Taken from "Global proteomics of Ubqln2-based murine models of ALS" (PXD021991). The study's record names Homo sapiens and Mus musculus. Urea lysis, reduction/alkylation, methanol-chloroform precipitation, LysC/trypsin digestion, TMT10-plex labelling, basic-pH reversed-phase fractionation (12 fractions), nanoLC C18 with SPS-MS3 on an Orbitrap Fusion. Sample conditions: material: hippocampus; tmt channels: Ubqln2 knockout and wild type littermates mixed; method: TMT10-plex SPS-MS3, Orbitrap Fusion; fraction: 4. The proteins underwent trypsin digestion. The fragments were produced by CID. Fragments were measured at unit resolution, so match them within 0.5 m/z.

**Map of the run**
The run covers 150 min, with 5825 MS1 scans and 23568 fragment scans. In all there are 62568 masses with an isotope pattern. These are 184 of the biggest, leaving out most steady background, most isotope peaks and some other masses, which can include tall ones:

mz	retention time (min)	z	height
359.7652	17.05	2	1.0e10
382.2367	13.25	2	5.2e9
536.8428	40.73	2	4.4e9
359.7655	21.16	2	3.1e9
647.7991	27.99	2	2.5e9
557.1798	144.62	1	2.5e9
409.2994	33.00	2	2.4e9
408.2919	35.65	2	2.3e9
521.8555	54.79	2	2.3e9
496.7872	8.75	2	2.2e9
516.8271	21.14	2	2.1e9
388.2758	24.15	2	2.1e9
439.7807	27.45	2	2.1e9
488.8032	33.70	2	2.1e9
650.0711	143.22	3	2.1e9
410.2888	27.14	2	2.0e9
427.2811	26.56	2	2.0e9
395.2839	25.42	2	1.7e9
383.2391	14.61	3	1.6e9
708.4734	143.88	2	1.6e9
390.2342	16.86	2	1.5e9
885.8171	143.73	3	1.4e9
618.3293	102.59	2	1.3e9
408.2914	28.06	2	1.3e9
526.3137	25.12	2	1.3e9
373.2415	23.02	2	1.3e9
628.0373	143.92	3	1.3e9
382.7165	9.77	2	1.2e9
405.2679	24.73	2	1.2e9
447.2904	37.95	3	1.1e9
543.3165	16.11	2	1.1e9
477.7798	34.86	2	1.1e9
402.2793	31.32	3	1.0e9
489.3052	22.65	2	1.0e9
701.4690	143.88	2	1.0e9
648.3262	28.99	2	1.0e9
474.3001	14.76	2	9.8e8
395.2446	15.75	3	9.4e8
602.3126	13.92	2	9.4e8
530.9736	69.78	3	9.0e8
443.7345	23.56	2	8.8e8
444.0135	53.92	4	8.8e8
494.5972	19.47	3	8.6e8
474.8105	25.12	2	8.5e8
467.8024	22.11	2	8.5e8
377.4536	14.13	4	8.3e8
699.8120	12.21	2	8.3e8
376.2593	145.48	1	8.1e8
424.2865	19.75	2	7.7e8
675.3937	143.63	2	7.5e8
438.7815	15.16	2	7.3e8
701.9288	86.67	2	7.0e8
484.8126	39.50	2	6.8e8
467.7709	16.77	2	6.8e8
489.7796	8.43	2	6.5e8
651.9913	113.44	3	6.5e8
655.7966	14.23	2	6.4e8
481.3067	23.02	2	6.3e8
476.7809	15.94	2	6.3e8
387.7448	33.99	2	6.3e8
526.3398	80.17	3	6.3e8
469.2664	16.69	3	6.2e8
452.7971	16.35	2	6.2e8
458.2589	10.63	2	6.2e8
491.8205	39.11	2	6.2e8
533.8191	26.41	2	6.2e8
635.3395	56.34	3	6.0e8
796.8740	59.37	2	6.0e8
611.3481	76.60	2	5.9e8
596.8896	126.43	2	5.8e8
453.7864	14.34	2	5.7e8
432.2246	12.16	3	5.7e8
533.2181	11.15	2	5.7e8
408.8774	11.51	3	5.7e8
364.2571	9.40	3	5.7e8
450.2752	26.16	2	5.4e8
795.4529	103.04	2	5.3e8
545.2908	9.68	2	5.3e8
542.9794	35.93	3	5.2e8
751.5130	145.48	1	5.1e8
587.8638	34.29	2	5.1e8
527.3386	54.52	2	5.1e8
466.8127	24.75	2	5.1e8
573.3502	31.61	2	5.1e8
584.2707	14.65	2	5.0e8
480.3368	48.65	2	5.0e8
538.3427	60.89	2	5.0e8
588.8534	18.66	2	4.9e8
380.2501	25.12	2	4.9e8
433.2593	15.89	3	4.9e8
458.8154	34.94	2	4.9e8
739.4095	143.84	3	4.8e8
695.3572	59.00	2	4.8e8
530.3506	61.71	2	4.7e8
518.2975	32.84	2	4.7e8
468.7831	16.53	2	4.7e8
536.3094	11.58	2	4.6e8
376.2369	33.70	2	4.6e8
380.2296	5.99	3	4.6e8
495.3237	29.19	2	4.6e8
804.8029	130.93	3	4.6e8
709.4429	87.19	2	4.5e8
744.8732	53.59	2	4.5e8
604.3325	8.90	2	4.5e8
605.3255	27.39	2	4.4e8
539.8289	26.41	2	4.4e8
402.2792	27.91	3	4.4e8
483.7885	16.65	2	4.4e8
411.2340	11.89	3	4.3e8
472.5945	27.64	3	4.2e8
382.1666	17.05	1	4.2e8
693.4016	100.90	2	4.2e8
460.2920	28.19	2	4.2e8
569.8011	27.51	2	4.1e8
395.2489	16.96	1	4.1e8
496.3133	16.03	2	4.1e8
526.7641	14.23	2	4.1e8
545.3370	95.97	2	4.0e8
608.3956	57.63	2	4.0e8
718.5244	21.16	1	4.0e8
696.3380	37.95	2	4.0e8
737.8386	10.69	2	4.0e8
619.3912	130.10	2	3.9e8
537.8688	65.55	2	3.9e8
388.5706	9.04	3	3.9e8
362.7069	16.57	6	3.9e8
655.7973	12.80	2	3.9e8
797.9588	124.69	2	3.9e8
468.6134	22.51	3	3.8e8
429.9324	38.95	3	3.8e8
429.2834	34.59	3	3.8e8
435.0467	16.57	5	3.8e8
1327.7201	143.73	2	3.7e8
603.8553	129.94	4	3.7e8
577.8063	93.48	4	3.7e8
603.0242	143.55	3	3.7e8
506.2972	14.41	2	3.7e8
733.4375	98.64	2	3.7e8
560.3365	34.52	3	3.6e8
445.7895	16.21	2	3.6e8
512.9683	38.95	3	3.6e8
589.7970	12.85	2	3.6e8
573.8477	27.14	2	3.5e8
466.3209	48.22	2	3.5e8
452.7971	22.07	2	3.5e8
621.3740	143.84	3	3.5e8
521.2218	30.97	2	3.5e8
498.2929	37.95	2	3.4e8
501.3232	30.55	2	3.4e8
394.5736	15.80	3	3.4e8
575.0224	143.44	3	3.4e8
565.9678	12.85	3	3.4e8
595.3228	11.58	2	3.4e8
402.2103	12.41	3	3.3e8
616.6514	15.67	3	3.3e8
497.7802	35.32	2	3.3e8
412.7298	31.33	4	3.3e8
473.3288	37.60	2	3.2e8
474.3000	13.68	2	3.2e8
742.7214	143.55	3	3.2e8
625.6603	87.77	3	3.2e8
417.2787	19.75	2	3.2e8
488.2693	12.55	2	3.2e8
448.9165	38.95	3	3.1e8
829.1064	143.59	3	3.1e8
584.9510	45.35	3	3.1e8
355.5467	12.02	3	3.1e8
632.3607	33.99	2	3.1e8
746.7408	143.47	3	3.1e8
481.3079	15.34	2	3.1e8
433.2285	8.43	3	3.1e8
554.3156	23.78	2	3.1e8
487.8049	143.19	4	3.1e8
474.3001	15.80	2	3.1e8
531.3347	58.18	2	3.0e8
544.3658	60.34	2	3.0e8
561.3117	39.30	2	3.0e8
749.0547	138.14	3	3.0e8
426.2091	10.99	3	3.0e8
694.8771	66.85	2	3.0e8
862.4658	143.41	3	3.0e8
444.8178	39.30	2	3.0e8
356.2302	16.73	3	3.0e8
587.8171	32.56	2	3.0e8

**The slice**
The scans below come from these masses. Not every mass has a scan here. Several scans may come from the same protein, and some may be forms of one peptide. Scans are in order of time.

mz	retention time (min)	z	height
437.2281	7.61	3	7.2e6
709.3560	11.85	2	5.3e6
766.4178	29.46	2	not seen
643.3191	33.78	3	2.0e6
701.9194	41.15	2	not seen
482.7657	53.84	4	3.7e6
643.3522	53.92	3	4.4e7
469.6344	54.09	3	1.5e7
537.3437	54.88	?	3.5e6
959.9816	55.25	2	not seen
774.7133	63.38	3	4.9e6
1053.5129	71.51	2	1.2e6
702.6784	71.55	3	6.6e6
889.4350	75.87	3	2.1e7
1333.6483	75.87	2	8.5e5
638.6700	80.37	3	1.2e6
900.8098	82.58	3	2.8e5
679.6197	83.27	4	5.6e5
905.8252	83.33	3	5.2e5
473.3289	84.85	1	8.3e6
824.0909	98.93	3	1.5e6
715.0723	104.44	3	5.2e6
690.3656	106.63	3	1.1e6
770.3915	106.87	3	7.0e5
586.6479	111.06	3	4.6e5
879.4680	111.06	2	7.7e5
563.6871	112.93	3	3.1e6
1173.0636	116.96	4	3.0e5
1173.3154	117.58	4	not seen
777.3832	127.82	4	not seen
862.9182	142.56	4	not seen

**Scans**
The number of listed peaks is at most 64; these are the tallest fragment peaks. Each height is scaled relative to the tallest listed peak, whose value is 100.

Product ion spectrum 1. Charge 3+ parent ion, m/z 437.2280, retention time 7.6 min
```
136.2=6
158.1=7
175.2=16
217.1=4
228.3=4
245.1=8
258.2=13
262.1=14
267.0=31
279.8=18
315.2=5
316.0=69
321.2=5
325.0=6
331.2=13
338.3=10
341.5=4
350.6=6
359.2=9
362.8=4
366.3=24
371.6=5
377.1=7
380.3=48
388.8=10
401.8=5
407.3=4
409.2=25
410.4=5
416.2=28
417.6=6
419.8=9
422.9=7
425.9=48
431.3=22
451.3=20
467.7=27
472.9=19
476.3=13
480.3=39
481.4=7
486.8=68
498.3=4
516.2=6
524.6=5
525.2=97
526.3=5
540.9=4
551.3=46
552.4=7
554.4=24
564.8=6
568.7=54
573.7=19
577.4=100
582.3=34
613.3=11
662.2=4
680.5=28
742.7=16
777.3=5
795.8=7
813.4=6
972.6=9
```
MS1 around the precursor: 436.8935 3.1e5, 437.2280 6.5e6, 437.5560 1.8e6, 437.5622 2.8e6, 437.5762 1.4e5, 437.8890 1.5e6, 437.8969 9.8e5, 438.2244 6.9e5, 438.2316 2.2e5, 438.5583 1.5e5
Fragment annotation: 175.2 = y1; 338.3 = y2; 409.2 = y3; 480.3 = y4; 551.3 = y5; 680.5 = y6; 476.3 = y8++; 359.2 = b1; 258.2 = b2++; 316.0 = b3++; 380.3 = b4++; 416.2 = b5++; 451.3 = b6++; 972.6 = b7; 486.8 = b7++; 568.7 = b8++; 158.1 = y1-NH3; 321.2 = y2-NH3; 777.3 = y7-H2O; 498.3 = b2-NH3; 613.3 = b3-NH3; 813.4 = b5-NH3; 331.2 = a1; 467.7 = y8-NH3++ or y8-H2O++; 431.3 = precursor-H2O+++; 136.2 = imm(Y); 410.4 = y3 isotope; 481.4 = y4 isotope; 552.4 = y5 isotope
Likeliest peptide: (+229.16)-ERDEAAAYR, firm, 99%
From: Amyloid-beta A4 precursor protein-binding family A member 1 (Apba1, B2RUJ5)

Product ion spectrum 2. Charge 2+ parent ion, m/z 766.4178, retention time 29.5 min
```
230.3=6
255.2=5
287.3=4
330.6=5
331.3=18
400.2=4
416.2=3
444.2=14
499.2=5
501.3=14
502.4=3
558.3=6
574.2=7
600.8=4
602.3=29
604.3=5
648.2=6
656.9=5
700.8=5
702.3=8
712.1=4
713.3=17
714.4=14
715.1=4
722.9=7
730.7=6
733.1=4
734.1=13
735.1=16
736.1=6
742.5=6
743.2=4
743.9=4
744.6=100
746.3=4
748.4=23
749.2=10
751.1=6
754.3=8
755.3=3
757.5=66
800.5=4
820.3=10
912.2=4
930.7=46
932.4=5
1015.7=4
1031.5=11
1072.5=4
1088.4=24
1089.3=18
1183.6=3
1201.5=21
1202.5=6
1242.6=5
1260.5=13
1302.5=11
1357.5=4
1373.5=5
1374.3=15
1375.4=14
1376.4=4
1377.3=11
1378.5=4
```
Fragment annotation: 604.3 = y6; 930.7 = y9; 1031.5 = y10; 1088.4 = y11; 1201.5 = y12; 331.3 = b1; 444.2 = b2; 501.3 = b3; 602.3 = b4; 800.5 = b6; 1015.7 = b8; 1072.5 = b9; 1260.5 = b11; 1357.5 = b12; 255.2 = y2-NH3; 499.2 = y5-H2O; 1183.6 = y12-H2O; 1242.6 = b11-H2O; 416.2 = a2; 574.2 = a4; 757.5 = precursor-H2O++; 502.4 = b3 isotope; 1089.3 = y11 isotope; 1202.5 = y12 isotope
Likeliest peptide: (+229.16)-TLGTPTQSGSTPR, firm, 99%
From: Nucleoporin NUP35 (Nup35, Q8R4R6)

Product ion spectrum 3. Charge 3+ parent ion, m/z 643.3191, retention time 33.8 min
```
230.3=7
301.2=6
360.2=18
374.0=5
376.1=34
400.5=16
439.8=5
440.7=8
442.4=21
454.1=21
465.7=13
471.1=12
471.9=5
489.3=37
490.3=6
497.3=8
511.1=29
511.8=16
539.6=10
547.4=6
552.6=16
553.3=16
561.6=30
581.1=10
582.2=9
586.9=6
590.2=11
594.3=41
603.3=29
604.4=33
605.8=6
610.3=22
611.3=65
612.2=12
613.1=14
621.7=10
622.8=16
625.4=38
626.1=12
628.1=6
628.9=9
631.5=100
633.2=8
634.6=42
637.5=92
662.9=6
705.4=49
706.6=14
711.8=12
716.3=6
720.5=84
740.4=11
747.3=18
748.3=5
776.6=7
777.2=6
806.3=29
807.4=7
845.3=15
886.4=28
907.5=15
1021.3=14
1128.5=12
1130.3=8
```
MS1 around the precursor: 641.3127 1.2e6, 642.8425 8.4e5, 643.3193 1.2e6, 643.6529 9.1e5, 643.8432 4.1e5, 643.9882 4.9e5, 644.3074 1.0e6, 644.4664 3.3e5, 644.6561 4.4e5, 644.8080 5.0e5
Fragment annotation: 376.1 = y1; 489.3 = y2; 604.4 = y3; 705.4 = y4; 806.3 = y5; 907.5 = y6; 553.3 = b2; 610.3 = b3; 747.3 = b4; 1021.3 = b6; 561.6 = b7++; 662.9 = b9++; 720.5 = b10++; 552.6 = b7-H2O++; 603.3 = b8-H2O++; 454.1 = y6++ or b5++; 511.1 = b6++ or y7++; 637.5 = precursor-H2O+++; 490.3 = y2 isotope; 748.3 = b4 isotope; 807.4 = y5 isotope
Likeliest peptide: (+229.16)-YC(+57.02)GHC(+57.02)NTTTDIK(+229.16), firm, 99%
From: WD and tetratricopeptide repeats protein 1 (Wdtc1, Q80ZK9)

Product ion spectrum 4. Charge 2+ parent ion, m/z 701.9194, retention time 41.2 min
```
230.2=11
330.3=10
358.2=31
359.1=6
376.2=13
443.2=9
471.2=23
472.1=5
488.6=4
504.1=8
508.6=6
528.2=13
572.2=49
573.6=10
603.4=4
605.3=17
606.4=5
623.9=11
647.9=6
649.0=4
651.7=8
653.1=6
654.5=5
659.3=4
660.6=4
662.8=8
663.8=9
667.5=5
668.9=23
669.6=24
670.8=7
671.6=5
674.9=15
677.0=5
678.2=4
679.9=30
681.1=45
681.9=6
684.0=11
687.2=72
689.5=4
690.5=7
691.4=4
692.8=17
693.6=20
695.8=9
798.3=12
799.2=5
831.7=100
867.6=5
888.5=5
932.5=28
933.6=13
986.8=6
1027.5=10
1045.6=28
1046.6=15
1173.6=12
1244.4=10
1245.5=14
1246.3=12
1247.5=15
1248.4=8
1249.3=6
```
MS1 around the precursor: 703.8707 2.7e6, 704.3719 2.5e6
Fragment annotation: 376.2 = y1; 504.1 = y2; 605.3 = y3; 831.7 = y5; 932.5 = y6; 1045.6 = y7; 358.2 = b1; 471.2 = b2; 572.2 = b3; 798.3 = b5; 1027.5 = b7; 330.3 = a1; 443.2 = a2; 692.8 = precursor-H2O++; 472.1 = b2 isotope; 606.4 = y3 isotope; 799.2 = b5 isotope; 933.6 = y6 isotope; 1046.6 = y7 isotope
Likeliest peptide: (+229.16)-QITPETQK(+229.16), firm, 99%
From: Neuropilin and tolloid-like protein 1 (Neto1, Q8R4I7)

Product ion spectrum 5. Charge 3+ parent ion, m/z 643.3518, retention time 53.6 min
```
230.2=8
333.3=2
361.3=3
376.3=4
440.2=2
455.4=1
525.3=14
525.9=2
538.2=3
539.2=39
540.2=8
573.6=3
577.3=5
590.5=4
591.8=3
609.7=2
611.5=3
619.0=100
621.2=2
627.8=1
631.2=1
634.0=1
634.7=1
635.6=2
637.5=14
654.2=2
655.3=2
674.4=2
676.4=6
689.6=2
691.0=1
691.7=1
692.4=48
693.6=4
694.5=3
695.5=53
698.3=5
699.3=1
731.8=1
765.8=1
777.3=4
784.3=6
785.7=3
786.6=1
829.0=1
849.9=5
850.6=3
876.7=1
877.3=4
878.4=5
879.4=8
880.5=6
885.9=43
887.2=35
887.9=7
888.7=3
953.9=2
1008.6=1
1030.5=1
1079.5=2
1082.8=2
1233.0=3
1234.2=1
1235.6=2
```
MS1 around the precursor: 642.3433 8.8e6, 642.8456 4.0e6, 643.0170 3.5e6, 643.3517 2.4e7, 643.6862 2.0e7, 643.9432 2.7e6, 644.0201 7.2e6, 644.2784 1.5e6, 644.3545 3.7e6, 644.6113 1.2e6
Fragment annotation: 376.3 = y1; 539.2 = y2; 879.4 = y5; 619.0 = y6++; 676.4 = y7++; 784.3 = y9++; 361.3 = b1; 577.3 = b3; 692.4 = b4; 525.3 = b5++; 695.5 = b8++; 674.4 = b4-H2O; 540.2 = y2 isotope; 693.6 = b4 isotope; 880.5 = y5 isotope
Likeliest peptide: (+229.16)-MSEDK(+229.16)PQDYK(+229.16), firm, 99%
From: Catenin beta-1 (Ctnnb1, Q02248)

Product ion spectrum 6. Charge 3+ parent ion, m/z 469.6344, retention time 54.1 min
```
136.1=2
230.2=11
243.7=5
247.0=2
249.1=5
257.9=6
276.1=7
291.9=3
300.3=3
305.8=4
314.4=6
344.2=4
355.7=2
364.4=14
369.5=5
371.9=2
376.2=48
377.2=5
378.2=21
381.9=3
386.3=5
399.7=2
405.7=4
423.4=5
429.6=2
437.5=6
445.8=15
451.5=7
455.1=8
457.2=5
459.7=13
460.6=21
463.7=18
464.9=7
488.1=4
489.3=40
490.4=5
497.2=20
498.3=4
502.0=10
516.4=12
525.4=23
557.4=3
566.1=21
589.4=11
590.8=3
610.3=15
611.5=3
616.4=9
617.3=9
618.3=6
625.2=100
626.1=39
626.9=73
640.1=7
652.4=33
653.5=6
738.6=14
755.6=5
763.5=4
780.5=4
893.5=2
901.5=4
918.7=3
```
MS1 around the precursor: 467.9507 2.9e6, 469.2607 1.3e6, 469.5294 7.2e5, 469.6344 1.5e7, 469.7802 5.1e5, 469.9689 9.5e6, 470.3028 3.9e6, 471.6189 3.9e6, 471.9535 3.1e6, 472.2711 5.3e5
Fragment annotation: 376.2 = y1; 489.3 = y2; 652.4 = y3; 780.5 = y4; 893.5 = y5; 386.3 = b1; 755.6 = b4; 378.2 = b4++; 459.7 = b5++; 516.4 = b6++; 497.2 = b2-NH3; 610.3 = b3-NH3; 463.7 = precursor-H2O+++; 136.1 = imm(Y); 377.2 = y1 isotope; 490.4 = y2 isotope; 498.3 = b2-NH3 isotope; 611.5 = b3-NH3 isotope; 653.5 = y3 isotope
Likeliest peptide: (+229.16)-RQLQYLK(+229.16), firm, 99%
From: Paralemmin-1 (Palm, Q9Z0P4)

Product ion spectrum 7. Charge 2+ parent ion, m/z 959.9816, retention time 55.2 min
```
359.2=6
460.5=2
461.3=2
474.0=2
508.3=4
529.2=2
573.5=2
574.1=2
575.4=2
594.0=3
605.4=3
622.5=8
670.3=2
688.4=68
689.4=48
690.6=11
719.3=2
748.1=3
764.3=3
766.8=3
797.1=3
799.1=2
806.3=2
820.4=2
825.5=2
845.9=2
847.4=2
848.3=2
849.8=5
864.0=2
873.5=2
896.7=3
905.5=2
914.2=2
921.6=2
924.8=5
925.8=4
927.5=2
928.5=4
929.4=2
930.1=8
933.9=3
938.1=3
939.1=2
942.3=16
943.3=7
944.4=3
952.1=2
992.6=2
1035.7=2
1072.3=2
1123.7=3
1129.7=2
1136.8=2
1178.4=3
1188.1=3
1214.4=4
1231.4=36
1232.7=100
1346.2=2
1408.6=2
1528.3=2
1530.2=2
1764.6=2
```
Fragment annotation: 1231.4 = y11; 359.2 = b1; 688.4 = b4; 670.3 = b4-H2O
Likeliest peptide: (+229.16)-ETLDPGDQETNTTIR, good, 90%
From: Pre-mRNA-processing factor 39 (Prpf39, E9QJV4)

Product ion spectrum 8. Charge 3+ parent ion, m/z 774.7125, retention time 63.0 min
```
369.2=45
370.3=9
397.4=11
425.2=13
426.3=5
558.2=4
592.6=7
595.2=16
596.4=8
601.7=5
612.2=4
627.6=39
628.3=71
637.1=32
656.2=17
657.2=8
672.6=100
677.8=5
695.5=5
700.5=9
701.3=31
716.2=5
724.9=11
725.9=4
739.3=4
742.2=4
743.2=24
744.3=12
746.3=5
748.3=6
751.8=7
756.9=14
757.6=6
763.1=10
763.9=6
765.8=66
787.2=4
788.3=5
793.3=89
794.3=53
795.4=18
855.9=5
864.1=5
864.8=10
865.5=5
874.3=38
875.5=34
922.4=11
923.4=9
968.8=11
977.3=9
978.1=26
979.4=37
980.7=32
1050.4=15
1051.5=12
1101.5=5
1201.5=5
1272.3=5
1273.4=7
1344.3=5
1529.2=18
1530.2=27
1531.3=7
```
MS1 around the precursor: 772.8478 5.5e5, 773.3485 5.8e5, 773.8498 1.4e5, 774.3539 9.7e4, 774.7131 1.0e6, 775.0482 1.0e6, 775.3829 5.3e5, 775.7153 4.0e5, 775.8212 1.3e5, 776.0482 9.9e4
Fragment annotation: 369.2 = y3; 595.2 = y5; 793.3 = y7; 397.4 = y7++; 922.4 = y8; 979.4 = y9; 1050.4 = y10; 612.2 = y12++; 724.9 = y14++; 558.2 = b3; 743.2 = b5; 874.3 = b6; 1201.5 = b9; 637.1 = b10++; 672.6 = b11++; 701.3 = b12++; 765.8 = b13++; 864.8 = b15++; 977.3 = b17++; 627.6 = b10-H2O++; 370.3 = y3 isotope; 744.3 = b5 isotope; 794.3 = y7 isotope; 1051.5 = y10 isotope
Likeliest peptide: (+229.16)-EQAGQMPETAAGEPTPEPPR, firm, 99%
From: Eukaryotic translation initiation factor 4 gamma 3 (Eif4g3, Q80XI3)

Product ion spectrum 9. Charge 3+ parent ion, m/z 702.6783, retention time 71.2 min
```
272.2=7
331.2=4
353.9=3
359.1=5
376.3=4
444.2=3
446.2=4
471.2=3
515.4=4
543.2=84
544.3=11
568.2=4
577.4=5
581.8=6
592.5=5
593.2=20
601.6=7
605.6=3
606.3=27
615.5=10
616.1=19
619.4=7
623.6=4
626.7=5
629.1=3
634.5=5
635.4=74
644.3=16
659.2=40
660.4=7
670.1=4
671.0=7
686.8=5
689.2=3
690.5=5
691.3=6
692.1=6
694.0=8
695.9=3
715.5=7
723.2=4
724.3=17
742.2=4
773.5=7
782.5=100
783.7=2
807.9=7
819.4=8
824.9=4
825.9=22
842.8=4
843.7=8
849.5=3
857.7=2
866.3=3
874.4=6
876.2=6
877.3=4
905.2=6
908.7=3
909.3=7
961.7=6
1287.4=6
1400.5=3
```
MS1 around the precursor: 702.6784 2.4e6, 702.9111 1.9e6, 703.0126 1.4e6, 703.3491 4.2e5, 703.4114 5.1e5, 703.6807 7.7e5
Fragment annotation: 359.1 = y3; 446.2 = y4; 543.2 = y5; 819.4 = y7; 724.3 = y13++; 659.2 = b5; 616.1 = b10++; 1287.4 = b11; 644.3 = b11++; 1400.5 = b12; 782.5 = b13++; 874.4 = b15++; 635.4 = b11-H2O++; 544.3 = y5 isotope; 660.4 = b5 isotope
Likeliest peptide: (+229.16)-GESGVPEEDTGLYPSSPR, firm, 99%
From: LysM and putative peptidoglycan-binding domain-containing protein 1 (Lysmd1, Q9D0E3)

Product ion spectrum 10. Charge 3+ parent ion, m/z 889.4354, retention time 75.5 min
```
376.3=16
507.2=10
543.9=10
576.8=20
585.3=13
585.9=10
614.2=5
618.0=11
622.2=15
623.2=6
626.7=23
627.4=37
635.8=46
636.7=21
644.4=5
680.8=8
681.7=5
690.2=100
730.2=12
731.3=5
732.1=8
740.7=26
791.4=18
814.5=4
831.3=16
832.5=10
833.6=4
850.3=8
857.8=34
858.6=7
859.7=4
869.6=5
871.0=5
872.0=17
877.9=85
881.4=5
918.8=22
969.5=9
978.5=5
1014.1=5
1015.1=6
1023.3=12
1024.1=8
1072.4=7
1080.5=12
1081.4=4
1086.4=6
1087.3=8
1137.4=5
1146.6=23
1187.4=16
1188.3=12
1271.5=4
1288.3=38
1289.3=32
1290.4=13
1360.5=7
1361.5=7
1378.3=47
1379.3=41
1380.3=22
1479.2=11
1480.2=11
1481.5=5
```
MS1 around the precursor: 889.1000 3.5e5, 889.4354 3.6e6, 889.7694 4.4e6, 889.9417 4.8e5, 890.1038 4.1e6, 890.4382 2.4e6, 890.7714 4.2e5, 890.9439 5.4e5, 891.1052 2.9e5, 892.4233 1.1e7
Fragment annotation: 376.3 = y1; 507.2 = y2; 622.2 = y3; 850.3 = y5; 978.5 = y6; 1378.3 = y10; 690.2 = y10++; 740.7 = y11++; 791.4 = y12++; 918.8 = y15++; 730.2 = b4; 831.3 = b5; 1086.4 = b8; 1187.4 = b9; 1288.3 = b10; 1023.3 = b17++; 1080.5 = b18++; 1360.5 = y10-H2O; 680.8 = y10-H2O++; 1271.5 = b10-NH3; 635.8 = b10-H2O++; 1014.1 = b17-H2O++; 585.3 = b3-NH3 or b9-H2O++; 623.2 = y3 isotope; 731.3 = b4 isotope; 832.5 = b5 isotope; 1188.3 = b9 isotope; 1289.3 = b10 isotope; 1379.3 = y10 isotope
Likeliest peptide: (+229.16)-EENQTGPTTTPSDTQDLDMK(+229.16), firm, 99%
From: Paralemmin-1 (Palm, Q9Z0P4)

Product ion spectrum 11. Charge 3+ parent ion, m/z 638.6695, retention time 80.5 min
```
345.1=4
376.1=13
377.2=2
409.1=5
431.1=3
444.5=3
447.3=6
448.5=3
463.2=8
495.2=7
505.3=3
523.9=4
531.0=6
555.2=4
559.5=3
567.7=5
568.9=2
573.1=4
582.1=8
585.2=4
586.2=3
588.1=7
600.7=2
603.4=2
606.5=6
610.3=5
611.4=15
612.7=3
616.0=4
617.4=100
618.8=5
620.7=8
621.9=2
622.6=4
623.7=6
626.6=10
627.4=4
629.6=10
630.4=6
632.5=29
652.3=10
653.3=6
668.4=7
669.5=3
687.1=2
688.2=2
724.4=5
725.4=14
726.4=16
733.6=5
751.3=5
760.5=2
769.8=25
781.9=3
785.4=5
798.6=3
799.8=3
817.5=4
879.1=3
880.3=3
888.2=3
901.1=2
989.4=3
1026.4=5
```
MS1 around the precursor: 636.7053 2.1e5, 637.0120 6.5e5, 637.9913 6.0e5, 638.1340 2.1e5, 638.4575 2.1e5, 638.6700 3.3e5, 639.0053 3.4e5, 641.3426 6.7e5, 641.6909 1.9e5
Fragment annotation: 376.1 = y4; 652.3 = y6; 751.3 = y7; 989.4 = y9; 345.1 = b1; 555.2 = b3; 668.4 = b4; 463.2 = b7++; 769.8 = b12++; 377.2 = y4 isotope; 669.5 = b4 isotope
Likeliest peptide: (+229.16)-DPLLLSGTHVM(+15.99)EGSGR, firm, 99%
From: Plasma membrane calcium-transporting ATPase 1 (Atp2b1, G5E829)

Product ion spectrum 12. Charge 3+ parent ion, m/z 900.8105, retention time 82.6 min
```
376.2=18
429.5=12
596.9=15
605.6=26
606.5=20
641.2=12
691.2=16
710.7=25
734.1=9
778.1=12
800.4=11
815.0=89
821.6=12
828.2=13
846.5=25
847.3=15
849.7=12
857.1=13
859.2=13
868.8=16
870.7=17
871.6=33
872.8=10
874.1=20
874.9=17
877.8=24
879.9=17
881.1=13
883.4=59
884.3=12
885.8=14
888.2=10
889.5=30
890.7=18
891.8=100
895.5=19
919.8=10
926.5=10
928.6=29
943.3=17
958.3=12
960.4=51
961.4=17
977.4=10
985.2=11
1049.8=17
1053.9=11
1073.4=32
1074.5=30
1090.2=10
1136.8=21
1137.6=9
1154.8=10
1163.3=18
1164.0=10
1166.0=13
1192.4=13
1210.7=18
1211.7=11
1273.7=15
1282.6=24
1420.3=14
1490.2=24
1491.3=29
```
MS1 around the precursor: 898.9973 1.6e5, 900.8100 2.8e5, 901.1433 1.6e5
Fragment annotation: 376.2 = y1; 846.5 = y5; 960.4 = y6; 1073.4 = y7; 1210.7 = y8; 1136.8 = y18++; 977.4 = b7; 1192.4 = b9; 710.7 = b11++; 870.7 = b14++; 985.2 = b16++; 1049.8 = b17++; 1163.3 = b19++; 961.4 = y6 isotope; 1211.7 = y8 isotope
Likeliest peptide: (+229.16)-AQPNSSYQSNIAHLNNENLK(+229.16), firm, 99%
From: Cyclin-dependent kinase 5 activator 1 (Cdk5r1, P61809)

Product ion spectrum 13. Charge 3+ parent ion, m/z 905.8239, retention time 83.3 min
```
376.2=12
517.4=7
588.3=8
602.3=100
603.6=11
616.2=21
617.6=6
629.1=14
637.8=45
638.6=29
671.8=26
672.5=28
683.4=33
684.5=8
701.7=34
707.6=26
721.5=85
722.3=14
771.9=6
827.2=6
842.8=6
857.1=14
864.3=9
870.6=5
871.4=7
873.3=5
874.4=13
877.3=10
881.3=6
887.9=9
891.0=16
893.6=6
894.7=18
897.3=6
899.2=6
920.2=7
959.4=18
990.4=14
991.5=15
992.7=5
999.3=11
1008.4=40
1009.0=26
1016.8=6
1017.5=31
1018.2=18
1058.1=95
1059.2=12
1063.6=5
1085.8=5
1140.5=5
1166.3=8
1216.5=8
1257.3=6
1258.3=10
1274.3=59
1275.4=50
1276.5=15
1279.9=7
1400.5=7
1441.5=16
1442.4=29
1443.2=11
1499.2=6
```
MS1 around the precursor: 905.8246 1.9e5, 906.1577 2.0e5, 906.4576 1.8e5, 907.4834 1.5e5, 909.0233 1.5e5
Fragment annotation: 376.2 = y1; 1274.3 = y12; 637.8 = y12++; 1017.5 = y20++; 683.4 = b4; 877.3 = b6; 990.4 = b7; 671.8 = b11++; 1441.5 = b12; 721.5 = b12++; 899.2 = b17++; 959.4 = y19-H2O++; 684.5 = b4 isotope; 1275.4 = y12 isotope
Likeliest peptide: (+229.16)-RPAEPPLPSPAVPGGGSGSNNGNK(+229.16), good, 90%
From: Ribonucleoprotein PTB-binding 1 (Raver1, Q9CW46)

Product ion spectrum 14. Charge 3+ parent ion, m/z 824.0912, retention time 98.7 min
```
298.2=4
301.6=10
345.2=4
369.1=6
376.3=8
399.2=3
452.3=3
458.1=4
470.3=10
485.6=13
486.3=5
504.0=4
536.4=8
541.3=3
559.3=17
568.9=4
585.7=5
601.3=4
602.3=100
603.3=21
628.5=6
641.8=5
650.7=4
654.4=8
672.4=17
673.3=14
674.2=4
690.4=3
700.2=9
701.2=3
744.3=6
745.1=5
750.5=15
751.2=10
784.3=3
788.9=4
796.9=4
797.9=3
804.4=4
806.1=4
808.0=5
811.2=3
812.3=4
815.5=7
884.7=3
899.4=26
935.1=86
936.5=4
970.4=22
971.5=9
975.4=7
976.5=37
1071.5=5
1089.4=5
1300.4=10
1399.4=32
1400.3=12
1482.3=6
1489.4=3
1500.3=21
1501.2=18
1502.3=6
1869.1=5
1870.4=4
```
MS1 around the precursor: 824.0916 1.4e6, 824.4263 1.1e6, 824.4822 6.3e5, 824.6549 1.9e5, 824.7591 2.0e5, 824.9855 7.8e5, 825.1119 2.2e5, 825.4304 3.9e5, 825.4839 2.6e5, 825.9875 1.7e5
Fragment annotation: 376.3 = y1; 602.3 = y3; 744.3 = y5; 970.4 = y7; 485.6 = y7++; 1071.5 = y8; 536.4 = y8++; 585.7 = y9++; 750.5 = y12++; 504.0 = b5; 1300.4 = b13; 650.7 = b13++; 1399.4 = b14; 700.2 = b14++; 751.2 = b15++; 899.4 = b18++; 935.1 = b19++; 641.8 = b13-H2O++; 301.6 = y3++ or b6++; 603.3 = y3 isotope; 1400.3 = b14 isotope
Likeliest peptide: YGPGEPSPVSETVVTPEAAPEK(+229.16), firm, 99%
From: Neural cell adhesion molecule L1 (L1cam, Q6PGJ3)

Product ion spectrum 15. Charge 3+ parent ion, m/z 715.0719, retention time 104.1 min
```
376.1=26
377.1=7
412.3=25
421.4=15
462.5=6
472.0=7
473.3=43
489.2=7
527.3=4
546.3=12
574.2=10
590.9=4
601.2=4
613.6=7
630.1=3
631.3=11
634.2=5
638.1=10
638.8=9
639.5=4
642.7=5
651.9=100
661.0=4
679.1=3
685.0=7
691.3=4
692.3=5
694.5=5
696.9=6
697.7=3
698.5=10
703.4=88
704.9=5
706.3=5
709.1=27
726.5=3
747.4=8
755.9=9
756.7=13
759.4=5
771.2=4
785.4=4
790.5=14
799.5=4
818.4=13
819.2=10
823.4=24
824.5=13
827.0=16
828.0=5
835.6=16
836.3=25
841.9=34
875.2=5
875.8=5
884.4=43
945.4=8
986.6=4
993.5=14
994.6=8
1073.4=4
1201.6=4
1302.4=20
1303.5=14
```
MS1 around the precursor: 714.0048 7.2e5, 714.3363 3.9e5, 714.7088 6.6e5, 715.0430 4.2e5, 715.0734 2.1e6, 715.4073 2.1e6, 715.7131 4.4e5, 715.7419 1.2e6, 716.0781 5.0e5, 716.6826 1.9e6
Fragment annotation: 376.1 = y1; 473.3 = y2; 574.2 = y3; 631.3 = y4; 421.4 = y6++; 759.4 = b5; 945.4 = b7; 1073.4 = b8; 1201.6 = b9; 1302.4 = b10; 651.9 = b10++; 756.7 = b12++; 785.4 = b13++; 836.3 = b14++; 884.4 = b15++; 823.4 = y6-H2O; 827.0 = b14-H2O++; 709.1 = precursor-H2O+++; 377.1 = y1 isotope; 824.5 = y6-H2O isotope; 1303.5 = b10 isotope
Likeliest peptide: (+229.16)-SETLVN(+0.98)AQQTPLGTPK(+229.16), good, 85% or (+229.16)-SETLVNAQ(+0.98)QTPLGTPK(+229.16), speculative, 5%
Localization is not certain.
From: Paralemmin-1 (Palm, Q9Z0P4)

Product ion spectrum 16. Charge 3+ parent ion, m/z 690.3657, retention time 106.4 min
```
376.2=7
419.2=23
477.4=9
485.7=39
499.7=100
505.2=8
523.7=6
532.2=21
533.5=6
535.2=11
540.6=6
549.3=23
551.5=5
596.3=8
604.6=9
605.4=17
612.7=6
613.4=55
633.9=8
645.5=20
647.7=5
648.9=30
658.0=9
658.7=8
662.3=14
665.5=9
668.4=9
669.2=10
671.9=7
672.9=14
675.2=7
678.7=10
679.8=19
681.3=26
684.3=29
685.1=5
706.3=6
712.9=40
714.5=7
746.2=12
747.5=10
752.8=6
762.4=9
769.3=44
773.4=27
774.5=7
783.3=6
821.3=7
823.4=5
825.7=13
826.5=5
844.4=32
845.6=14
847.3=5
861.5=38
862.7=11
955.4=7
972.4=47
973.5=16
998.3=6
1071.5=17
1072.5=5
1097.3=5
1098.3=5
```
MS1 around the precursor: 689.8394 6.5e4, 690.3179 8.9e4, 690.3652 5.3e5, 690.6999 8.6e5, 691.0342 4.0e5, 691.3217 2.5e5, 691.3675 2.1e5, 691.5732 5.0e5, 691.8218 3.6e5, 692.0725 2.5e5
Fragment annotation: 419.2 = y3; 532.2 = y4; 773.4 = y6; 844.4 = y7; 972.4 = y8; 1071.5 = y9; 662.3 = y11++; 746.2 = b4; 861.5 = b5; 998.3 = b6; 499.7 = b6++; 549.3 = b7++; 613.4 = b8++; 648.9 = b9++; 712.9 = b10++; 769.3 = b11++; 825.7 = b12++; 955.4 = y8-NH3; 684.3 = precursor-H2O+++; 774.5 = y6 isotope; 845.6 = y7 isotope; 973.5 = y8 isotope; 1072.5 = y9 isotope
Likeliest peptide: (+229.16)-QVC(+57.02)EDHVQAQILPFR, firm, 99%
From: Cullin-4A (Cul4a, Q3TCH7)

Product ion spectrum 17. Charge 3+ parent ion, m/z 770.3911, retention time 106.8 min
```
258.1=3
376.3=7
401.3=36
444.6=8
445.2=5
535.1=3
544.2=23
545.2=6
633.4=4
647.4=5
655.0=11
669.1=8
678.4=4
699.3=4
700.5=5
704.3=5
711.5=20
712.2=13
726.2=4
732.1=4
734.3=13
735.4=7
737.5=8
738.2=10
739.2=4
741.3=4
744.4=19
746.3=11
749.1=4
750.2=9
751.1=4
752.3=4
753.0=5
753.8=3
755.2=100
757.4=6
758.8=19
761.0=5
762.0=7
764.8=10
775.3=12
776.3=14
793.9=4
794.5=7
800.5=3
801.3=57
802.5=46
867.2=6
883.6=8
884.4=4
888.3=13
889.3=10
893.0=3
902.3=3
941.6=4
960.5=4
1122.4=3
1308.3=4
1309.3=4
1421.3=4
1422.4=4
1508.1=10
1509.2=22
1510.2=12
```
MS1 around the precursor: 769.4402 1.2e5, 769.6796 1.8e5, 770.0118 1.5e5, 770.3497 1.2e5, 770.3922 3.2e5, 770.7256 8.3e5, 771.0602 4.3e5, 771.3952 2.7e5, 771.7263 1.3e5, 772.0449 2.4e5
Fragment annotation: 376.3 = y1; 544.2 = y3; 704.3 = y4; 801.3 = y5; 401.3 = y5++; 888.3 = y6; 444.6 = y6++; 941.6 = y15++; 775.3 = b5; 1122.4 = b8; 655.0 = b10++; 711.5 = b11++; 755.2 = b12++; 758.8 = y12-H2O++; 746.3 = b12-H2O++ or b12-NH3++; 545.2 = y3 isotope
Likeliest peptide: (+229.16)-TPESMPSYGELSPC(+57.02)PAK(+229.16), firm, 99%
From: Storkhead-box protein 2 (Stox2, Q499E5)

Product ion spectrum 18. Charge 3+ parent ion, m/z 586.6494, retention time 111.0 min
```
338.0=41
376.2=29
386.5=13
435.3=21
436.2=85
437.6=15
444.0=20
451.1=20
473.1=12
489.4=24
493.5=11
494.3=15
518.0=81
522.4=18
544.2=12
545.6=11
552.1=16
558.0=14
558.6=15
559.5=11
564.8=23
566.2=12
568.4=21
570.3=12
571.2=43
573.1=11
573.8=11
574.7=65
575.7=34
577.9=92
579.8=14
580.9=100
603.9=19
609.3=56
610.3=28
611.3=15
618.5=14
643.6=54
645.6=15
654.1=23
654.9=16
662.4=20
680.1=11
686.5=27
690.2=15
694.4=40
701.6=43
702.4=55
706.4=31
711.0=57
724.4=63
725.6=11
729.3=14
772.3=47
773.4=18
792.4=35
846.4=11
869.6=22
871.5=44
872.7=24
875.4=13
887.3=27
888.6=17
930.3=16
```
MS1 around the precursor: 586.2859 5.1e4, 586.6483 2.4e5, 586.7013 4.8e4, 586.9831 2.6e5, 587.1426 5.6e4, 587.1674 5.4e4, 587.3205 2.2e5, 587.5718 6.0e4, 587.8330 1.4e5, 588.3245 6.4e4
Fragment annotation: 338.0 = y2; 451.1 = y3; 552.1 = y4; 609.3 = y5; 724.4 = y6; 887.3 = y7; 544.2 = b3; 772.3 = b5; 871.5 = b6; 436.2 = b6++; 518.0 = b7++; 603.9 = b9++; 711.0 = b11++; 792.4 = b12++; 580.9 = precursor-H2O+++; 610.3 = y5 isotope; 773.4 = b5 isotope; 872.7 = b6 isotope
Likeliest peptide: (+229.16)-INSVEVYDGTLYR, firm, 99%
From: Inactive tyrosine-protein kinase 7 (Ptk7, Q8BKG3)

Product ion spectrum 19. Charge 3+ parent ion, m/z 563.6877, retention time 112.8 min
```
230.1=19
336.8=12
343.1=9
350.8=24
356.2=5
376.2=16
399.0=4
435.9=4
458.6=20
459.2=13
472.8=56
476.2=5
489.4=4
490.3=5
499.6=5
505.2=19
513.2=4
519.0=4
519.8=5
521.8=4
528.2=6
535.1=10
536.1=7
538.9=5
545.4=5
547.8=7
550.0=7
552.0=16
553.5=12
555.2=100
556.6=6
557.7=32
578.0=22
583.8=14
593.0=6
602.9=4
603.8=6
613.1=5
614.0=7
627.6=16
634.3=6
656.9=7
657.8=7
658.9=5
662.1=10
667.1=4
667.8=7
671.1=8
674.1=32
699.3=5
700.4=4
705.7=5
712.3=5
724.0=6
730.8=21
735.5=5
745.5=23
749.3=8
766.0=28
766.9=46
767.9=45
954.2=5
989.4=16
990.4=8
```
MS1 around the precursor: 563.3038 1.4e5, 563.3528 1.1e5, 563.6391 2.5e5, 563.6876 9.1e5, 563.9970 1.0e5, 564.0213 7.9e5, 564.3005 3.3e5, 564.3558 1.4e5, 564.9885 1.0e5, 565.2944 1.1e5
Fragment annotation: 535.1 = y5; 745.5 = y7; 989.4 = y9; 674.1 = y10++; 343.1 = b1; 350.8 = b2++; 472.8 = b4++; 578.0 = b6++; 627.6 = b7++; 671.1 = b8++; 662.1 = b8-H2O++; 557.7 = precursor-H2O+++; 990.4 = y9 isotope
Likeliest peptide: (+229.16)-IK(+229.16)PFPLVSSSR, firm, 98%
From: Rho guanine nucleotide exchange factor 26 (Arhgef26, D3YYY8)

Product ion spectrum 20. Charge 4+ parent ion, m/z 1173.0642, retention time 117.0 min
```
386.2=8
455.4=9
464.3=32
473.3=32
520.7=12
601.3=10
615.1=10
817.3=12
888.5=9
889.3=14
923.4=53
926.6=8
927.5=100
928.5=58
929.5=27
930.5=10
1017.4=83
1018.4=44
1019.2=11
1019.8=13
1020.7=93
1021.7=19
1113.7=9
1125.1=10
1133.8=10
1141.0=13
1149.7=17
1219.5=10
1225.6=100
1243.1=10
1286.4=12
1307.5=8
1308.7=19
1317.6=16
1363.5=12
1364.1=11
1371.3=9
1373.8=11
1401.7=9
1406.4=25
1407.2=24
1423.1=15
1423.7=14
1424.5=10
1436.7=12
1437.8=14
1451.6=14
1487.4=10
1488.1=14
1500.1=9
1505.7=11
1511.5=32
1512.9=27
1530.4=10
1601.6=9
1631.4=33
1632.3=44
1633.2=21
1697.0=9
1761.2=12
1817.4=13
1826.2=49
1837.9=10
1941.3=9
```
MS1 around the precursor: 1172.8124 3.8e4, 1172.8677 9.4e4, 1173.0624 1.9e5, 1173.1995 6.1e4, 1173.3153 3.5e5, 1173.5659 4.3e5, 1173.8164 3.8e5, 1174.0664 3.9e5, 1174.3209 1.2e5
Fragment annotation: 473.3 = y2; 927.5 = y4; 464.3 = y4++; 520.7 = y5++; 1423.1 = y20++; 601.3 = b3; 817.3 = b5; 888.5 = b6; 1017.4 = b7; 1019.8 = b19++; 1243.1 = b23++; 1307.5 = b24++; 1406.4 = b35+++; 1631.4 = b29++ or b15; 928.5 = y4 isotope; 1018.4 = b7 isotope
Likeliest peptide: (+229.16)-EEISEAEPGGGSSGDGRPPEESTQEMMEEEEEIPK(+229.16)PK(+229.16), good, 90%
From: Eukaryotic peptide chain release factor GTP-binding subunit ERF3A (Gspt1, Q8R050)

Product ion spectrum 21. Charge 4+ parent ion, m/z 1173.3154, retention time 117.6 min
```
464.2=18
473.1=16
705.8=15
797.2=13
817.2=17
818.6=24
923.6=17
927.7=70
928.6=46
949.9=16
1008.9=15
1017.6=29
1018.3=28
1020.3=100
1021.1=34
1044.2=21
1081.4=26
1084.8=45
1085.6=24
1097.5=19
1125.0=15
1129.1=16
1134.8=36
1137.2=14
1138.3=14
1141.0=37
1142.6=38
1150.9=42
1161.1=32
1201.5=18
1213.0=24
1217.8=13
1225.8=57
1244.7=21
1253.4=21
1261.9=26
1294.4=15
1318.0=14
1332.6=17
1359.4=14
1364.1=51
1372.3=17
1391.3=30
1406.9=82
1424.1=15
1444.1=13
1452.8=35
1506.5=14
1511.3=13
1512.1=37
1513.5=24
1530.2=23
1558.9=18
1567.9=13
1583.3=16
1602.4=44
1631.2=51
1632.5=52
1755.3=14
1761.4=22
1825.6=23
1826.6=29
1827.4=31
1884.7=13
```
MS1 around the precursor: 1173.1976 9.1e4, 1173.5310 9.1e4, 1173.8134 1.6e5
Fragment annotation: 473.1 = y2; 927.7 = y4; 464.2 = y4++; 1261.9 = y17++; 1530.2 = y22++; 1017.6 = b7; 1084.8 = b20++; 1825.6 = b32++; 1020.3 = b19++ or y22+++; 928.6 = y4 isotope
Likeliest peptide: (+229.16)-EEISEAEPGGGSSGDGRPPEESTQEMMEEEEEIPK(+229.16)PK(+229.16) at M+1, tentative, 60% or anything else, tentative, 40%
From: Eukaryotic peptide chain release factor GTP-binding subunit ERF3A (Gspt1, Q8R050), if the peptide is right

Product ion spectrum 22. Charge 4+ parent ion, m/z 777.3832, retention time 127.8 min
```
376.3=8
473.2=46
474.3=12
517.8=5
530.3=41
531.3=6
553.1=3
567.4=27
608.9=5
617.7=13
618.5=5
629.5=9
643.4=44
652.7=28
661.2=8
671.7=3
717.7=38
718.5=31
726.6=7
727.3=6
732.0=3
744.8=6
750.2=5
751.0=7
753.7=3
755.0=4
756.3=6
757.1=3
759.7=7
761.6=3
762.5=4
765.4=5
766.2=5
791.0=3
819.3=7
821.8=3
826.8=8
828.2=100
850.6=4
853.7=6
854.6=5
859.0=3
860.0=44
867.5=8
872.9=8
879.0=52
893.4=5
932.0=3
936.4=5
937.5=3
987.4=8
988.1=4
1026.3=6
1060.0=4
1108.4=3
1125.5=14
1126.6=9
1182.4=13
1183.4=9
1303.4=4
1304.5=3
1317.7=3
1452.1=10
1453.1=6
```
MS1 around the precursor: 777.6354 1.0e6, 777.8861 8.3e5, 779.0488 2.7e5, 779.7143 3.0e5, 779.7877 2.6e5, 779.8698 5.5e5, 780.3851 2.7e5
Fragment annotation: 376.3 = y1; 473.2 = y2; 530.3 = y3; 629.5 = y4; 828.2 = y14++; 893.4 = y15++; 567.4 = b8++; 617.7 = b9++; 661.2 = b10++; 867.5 = b14++; 932.0 = b15++; 1060.0 = b18++; 531.3 = y3 isotope
Likeliest peptide: (+229.16)-EDSTQEDVTSMPALENAATEEVGPK(+229.16), good, 90%
From: Trafficking protein particle complex subunit 12 (Trappc12, Q8K2L8)

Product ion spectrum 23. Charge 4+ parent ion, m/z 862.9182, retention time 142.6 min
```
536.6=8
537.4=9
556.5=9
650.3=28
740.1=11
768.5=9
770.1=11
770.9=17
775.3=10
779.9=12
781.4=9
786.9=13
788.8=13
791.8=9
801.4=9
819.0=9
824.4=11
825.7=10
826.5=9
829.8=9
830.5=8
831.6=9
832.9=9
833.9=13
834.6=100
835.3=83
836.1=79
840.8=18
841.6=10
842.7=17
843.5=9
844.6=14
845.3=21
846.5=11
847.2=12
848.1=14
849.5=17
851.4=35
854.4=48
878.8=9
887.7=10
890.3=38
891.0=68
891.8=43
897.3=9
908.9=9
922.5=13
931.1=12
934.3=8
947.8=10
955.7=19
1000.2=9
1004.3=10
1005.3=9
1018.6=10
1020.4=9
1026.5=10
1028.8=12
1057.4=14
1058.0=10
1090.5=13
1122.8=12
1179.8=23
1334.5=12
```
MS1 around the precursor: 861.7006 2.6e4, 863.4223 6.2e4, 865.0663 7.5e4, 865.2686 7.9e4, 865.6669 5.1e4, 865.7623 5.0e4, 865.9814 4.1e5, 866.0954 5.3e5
Fragment annotation: 851.4 = y7; 922.5 = y8; 834.6 = y15++; 955.7 = y17++; 1057.4 = y19++; 1179.8 = y21++; 650.3 = b4; 890.3 = b14++; 1090.5 = b8 or y10-H2O
Likeliest peptide: (+229.16)-AAMFPETLDEGM(+15.99)QIPSTQFDAAHPTNVQR at M+1, speculative, 35% or (+229.16)-AAMFPETLDEGM(+15.99)QIPSTQ(+0.98)FDAAHPTNVQR, speculative, 15% or anything else, tentative, 50%
From: Catenin beta-1 (Ctnnb1, Q02248), if the peptide is right

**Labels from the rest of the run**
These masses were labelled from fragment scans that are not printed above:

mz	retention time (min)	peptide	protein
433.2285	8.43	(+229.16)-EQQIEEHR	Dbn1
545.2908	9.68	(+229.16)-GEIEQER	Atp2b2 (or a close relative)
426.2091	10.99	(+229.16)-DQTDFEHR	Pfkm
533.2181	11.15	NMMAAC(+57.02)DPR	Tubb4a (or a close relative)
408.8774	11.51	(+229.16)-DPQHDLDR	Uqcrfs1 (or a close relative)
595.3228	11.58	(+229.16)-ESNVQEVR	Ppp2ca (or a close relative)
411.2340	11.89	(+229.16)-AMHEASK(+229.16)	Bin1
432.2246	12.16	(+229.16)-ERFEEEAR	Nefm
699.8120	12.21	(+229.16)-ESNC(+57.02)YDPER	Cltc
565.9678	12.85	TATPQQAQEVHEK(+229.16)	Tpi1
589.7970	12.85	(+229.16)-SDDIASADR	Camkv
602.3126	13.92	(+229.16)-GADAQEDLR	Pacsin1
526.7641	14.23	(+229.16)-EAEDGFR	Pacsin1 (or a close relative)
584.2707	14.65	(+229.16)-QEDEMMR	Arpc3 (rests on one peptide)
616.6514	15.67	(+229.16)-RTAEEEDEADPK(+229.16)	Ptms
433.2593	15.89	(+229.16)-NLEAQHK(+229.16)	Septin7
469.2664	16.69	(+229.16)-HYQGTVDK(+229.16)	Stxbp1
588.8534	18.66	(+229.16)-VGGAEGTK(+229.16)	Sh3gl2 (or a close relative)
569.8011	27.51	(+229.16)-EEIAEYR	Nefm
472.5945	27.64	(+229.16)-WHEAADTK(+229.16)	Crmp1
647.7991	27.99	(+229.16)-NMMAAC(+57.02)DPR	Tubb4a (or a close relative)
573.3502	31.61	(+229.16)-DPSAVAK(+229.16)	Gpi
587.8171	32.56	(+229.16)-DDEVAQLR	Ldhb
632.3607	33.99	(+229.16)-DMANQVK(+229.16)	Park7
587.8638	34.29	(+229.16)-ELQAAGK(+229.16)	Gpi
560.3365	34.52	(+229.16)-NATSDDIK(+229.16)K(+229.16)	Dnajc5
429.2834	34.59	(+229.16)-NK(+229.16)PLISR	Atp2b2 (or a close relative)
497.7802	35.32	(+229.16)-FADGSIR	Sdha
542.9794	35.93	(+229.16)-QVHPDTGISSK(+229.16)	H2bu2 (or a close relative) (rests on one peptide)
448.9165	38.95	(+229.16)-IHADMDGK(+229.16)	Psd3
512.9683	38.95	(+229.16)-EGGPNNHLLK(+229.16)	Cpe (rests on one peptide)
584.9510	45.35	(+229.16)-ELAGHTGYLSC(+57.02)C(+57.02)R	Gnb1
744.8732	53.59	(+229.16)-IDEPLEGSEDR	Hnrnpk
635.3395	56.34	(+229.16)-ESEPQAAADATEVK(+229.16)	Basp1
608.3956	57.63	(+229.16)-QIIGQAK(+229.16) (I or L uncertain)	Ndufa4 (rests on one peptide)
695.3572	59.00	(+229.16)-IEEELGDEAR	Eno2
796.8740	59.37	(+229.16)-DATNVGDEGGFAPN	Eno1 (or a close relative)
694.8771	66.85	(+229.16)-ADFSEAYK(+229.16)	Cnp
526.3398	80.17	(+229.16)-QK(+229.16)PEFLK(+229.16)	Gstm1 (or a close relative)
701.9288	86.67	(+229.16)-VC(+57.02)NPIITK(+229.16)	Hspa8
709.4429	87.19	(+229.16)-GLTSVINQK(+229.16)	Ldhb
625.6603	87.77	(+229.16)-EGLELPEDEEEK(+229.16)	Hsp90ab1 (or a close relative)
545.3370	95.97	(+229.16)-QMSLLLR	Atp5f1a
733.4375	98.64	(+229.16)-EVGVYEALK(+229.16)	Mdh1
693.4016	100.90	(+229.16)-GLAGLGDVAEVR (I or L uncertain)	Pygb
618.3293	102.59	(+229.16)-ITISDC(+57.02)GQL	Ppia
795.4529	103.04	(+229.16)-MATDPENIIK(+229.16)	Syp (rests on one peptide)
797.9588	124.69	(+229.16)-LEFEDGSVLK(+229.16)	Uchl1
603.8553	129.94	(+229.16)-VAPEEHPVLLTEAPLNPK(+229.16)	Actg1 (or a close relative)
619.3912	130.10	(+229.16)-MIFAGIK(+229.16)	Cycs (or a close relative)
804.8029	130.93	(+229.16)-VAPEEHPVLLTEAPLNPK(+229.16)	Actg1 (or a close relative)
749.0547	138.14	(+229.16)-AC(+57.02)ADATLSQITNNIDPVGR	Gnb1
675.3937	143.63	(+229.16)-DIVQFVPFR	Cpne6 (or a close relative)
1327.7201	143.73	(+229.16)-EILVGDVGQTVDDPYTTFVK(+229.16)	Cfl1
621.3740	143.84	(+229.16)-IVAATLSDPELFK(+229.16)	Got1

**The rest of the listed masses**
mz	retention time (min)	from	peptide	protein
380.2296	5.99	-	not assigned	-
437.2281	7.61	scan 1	(+229.16)-ERDEAAAYR	Apba1
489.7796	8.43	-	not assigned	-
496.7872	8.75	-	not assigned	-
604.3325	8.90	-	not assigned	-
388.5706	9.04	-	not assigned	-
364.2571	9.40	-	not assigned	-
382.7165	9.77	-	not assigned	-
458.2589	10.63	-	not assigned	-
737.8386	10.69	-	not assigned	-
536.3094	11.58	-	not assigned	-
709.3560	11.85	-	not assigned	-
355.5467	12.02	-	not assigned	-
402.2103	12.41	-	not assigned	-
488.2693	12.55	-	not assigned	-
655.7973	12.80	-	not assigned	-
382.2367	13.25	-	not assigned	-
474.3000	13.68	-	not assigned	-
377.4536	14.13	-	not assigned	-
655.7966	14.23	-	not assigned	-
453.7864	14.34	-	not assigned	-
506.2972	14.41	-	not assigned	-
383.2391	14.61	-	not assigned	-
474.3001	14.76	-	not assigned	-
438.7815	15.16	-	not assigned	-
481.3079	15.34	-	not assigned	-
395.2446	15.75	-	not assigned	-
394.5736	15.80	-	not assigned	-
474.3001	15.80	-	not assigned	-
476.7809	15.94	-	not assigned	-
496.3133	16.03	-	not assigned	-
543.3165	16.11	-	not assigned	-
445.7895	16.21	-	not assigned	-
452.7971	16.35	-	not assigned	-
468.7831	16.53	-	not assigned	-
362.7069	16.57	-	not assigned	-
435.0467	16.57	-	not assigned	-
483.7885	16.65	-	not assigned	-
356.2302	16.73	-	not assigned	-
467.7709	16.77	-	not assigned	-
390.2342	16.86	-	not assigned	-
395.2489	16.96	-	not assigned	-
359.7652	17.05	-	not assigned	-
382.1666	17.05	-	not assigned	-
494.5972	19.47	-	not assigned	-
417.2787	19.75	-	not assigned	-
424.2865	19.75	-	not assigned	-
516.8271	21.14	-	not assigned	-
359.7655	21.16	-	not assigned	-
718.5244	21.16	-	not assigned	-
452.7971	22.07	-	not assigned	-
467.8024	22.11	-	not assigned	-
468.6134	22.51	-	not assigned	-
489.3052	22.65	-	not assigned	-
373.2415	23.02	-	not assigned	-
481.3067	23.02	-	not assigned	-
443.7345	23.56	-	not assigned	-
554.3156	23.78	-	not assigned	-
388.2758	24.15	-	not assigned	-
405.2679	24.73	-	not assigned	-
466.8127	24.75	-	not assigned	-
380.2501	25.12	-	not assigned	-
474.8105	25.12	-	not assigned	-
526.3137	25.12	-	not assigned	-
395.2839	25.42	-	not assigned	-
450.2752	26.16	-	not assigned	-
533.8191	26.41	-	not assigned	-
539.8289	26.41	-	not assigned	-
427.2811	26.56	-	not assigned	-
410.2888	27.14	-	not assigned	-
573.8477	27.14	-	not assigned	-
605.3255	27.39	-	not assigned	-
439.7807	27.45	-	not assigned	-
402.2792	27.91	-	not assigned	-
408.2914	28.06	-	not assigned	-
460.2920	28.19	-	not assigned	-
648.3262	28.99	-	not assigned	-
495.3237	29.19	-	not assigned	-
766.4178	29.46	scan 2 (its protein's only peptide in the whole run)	(+229.16)-TLGTPTQSGSTPR	Nup35 (rests on one peptide)
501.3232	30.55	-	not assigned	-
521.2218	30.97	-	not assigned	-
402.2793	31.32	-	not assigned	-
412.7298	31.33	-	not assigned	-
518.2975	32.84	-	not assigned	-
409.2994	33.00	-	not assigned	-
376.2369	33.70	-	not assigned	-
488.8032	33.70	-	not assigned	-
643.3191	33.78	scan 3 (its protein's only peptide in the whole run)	(+229.16)-YC(+57.02)GHC(+57.02)NTTTDIK(+229.16)	Wdtc1 (rests on one peptide)
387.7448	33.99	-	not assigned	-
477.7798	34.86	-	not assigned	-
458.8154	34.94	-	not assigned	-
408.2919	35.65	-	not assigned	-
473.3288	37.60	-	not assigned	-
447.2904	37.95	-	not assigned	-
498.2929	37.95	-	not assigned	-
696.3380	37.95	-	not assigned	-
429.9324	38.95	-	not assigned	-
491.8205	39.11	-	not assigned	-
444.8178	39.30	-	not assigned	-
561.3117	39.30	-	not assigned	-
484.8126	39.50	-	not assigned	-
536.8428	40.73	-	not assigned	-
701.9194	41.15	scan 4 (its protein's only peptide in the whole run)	(+229.16)-QITPETQK(+229.16)	Neto1 (rests on one peptide)
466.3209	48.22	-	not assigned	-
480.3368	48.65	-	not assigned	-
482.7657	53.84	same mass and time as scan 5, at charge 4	(+229.16)-MSEDK(+229.16)PQDYK(+229.16)	Ctnnb1
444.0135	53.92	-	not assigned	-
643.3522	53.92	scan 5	(+229.16)-MSEDK(+229.16)PQDYK(+229.16)	Ctnnb1
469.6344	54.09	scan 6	(+229.16)-RQLQYLK(+229.16)	Palm
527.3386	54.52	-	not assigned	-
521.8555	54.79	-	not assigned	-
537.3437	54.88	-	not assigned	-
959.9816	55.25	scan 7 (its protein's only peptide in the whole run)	(+229.16)-ETLDPGDQETNTTIR	Prpf39 (rests on one peptide)
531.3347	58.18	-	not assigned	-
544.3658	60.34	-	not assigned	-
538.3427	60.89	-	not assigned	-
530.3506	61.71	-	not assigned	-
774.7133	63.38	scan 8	(+229.16)-EQAGQMPETAAGEPTPEPPR	Eif4g3
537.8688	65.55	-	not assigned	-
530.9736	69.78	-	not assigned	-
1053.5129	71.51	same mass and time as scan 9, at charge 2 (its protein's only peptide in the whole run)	(+229.16)-GESGVPEEDTGLYPSSPR	Lysmd1 (rests on one peptide)
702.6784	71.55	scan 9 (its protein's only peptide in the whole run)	(+229.16)-GESGVPEEDTGLYPSSPR	Lysmd1 (rests on one peptide)
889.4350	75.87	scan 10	(+229.16)-EENQTGPTTTPSDTQDLDMK(+229.16)	Palm
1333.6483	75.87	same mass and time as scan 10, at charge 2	(+229.16)-EENQTGPTTTPSDTQDLDMK(+229.16)	Palm
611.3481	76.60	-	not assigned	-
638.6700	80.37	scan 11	(+229.16)-DPLLLSGTHVM(+15.99)EGSGR	Atp2b1
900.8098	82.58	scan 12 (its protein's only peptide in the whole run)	(+229.16)-AQPNSSYQSNIAHLNNENLK(+229.16)	Cdk5r1 (rests on one peptide)
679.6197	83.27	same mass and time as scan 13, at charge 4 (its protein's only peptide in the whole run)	(+229.16)-RPAEPPLPSPAVPGGGSGSNNGNK(+229.16)	Raver1 (rests on one peptide)
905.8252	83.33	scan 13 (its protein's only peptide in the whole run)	(+229.16)-RPAEPPLPSPAVPGGGSGSNNGNK(+229.16)	Raver1 (rests on one peptide)
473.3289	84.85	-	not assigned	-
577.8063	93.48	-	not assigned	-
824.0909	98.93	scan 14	YGPGEPSPVSETVVTPEAAPEK(+229.16)	L1cam
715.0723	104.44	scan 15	(+229.16)-SETLVN(+0.98)AQQTPLGTPK(+229.16) (site uncertain)	Palm
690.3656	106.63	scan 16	(+229.16)-QVC(+57.02)EDHVQAQILPFR	Cul4a
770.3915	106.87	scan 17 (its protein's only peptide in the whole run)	(+229.16)-TPESMPSYGELSPC(+57.02)PAK(+229.16)	Stox2 (rests on one peptide)
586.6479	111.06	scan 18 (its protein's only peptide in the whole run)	(+229.16)-INSVEVYDGTLYR	Ptk7 (rests on one peptide)
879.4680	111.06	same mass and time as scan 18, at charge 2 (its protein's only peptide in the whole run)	(+229.16)-INSVEVYDGTLYR	Ptk7 (rests on one peptide)
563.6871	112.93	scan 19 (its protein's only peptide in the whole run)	(+229.16)-IK(+229.16)PFPLVSSSR	Arhgef26 (rests on one peptide)
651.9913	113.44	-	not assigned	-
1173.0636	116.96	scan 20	(+229.16)-EEISEAEPGGGSSGDGRPPEESTQEMMEEEEEIPK(+229.16)PK(+229.16)	Gspt1
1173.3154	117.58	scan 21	(+229.16)-EEISEAEPGGGSSGDGRPPEESTQEMMEEEEEIPK(+229.16)PK(+229.16) at M+1 (uncertain)	Gspt1, if the peptide is right
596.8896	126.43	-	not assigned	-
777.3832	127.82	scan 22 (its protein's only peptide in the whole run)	(+229.16)-EDSTQEDVTSMPALENAATEEVGPK(+229.16)	Trappc12 (rests on one peptide)
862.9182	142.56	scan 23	(+229.16)-AAMFPETLDEGM(+15.99)QIPSTQFDAAHPTNVQR at M+1 (only a guess)	Ctnnb1, if the peptide is right
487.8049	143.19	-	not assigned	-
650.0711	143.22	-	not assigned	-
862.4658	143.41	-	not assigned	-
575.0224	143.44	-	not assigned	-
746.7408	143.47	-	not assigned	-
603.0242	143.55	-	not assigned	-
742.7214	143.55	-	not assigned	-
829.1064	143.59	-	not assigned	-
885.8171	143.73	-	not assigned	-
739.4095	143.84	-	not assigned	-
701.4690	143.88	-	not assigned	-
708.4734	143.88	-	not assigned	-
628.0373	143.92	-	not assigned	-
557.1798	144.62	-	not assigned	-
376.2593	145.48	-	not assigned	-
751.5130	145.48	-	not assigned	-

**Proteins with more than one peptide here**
- Scans 6, 10 and 15: 3 peptides of Paralemmin-1 (Palm, Q9Z0P4). These scans cover residues 40-46, 132-147 and 354-373 of its 383 residues.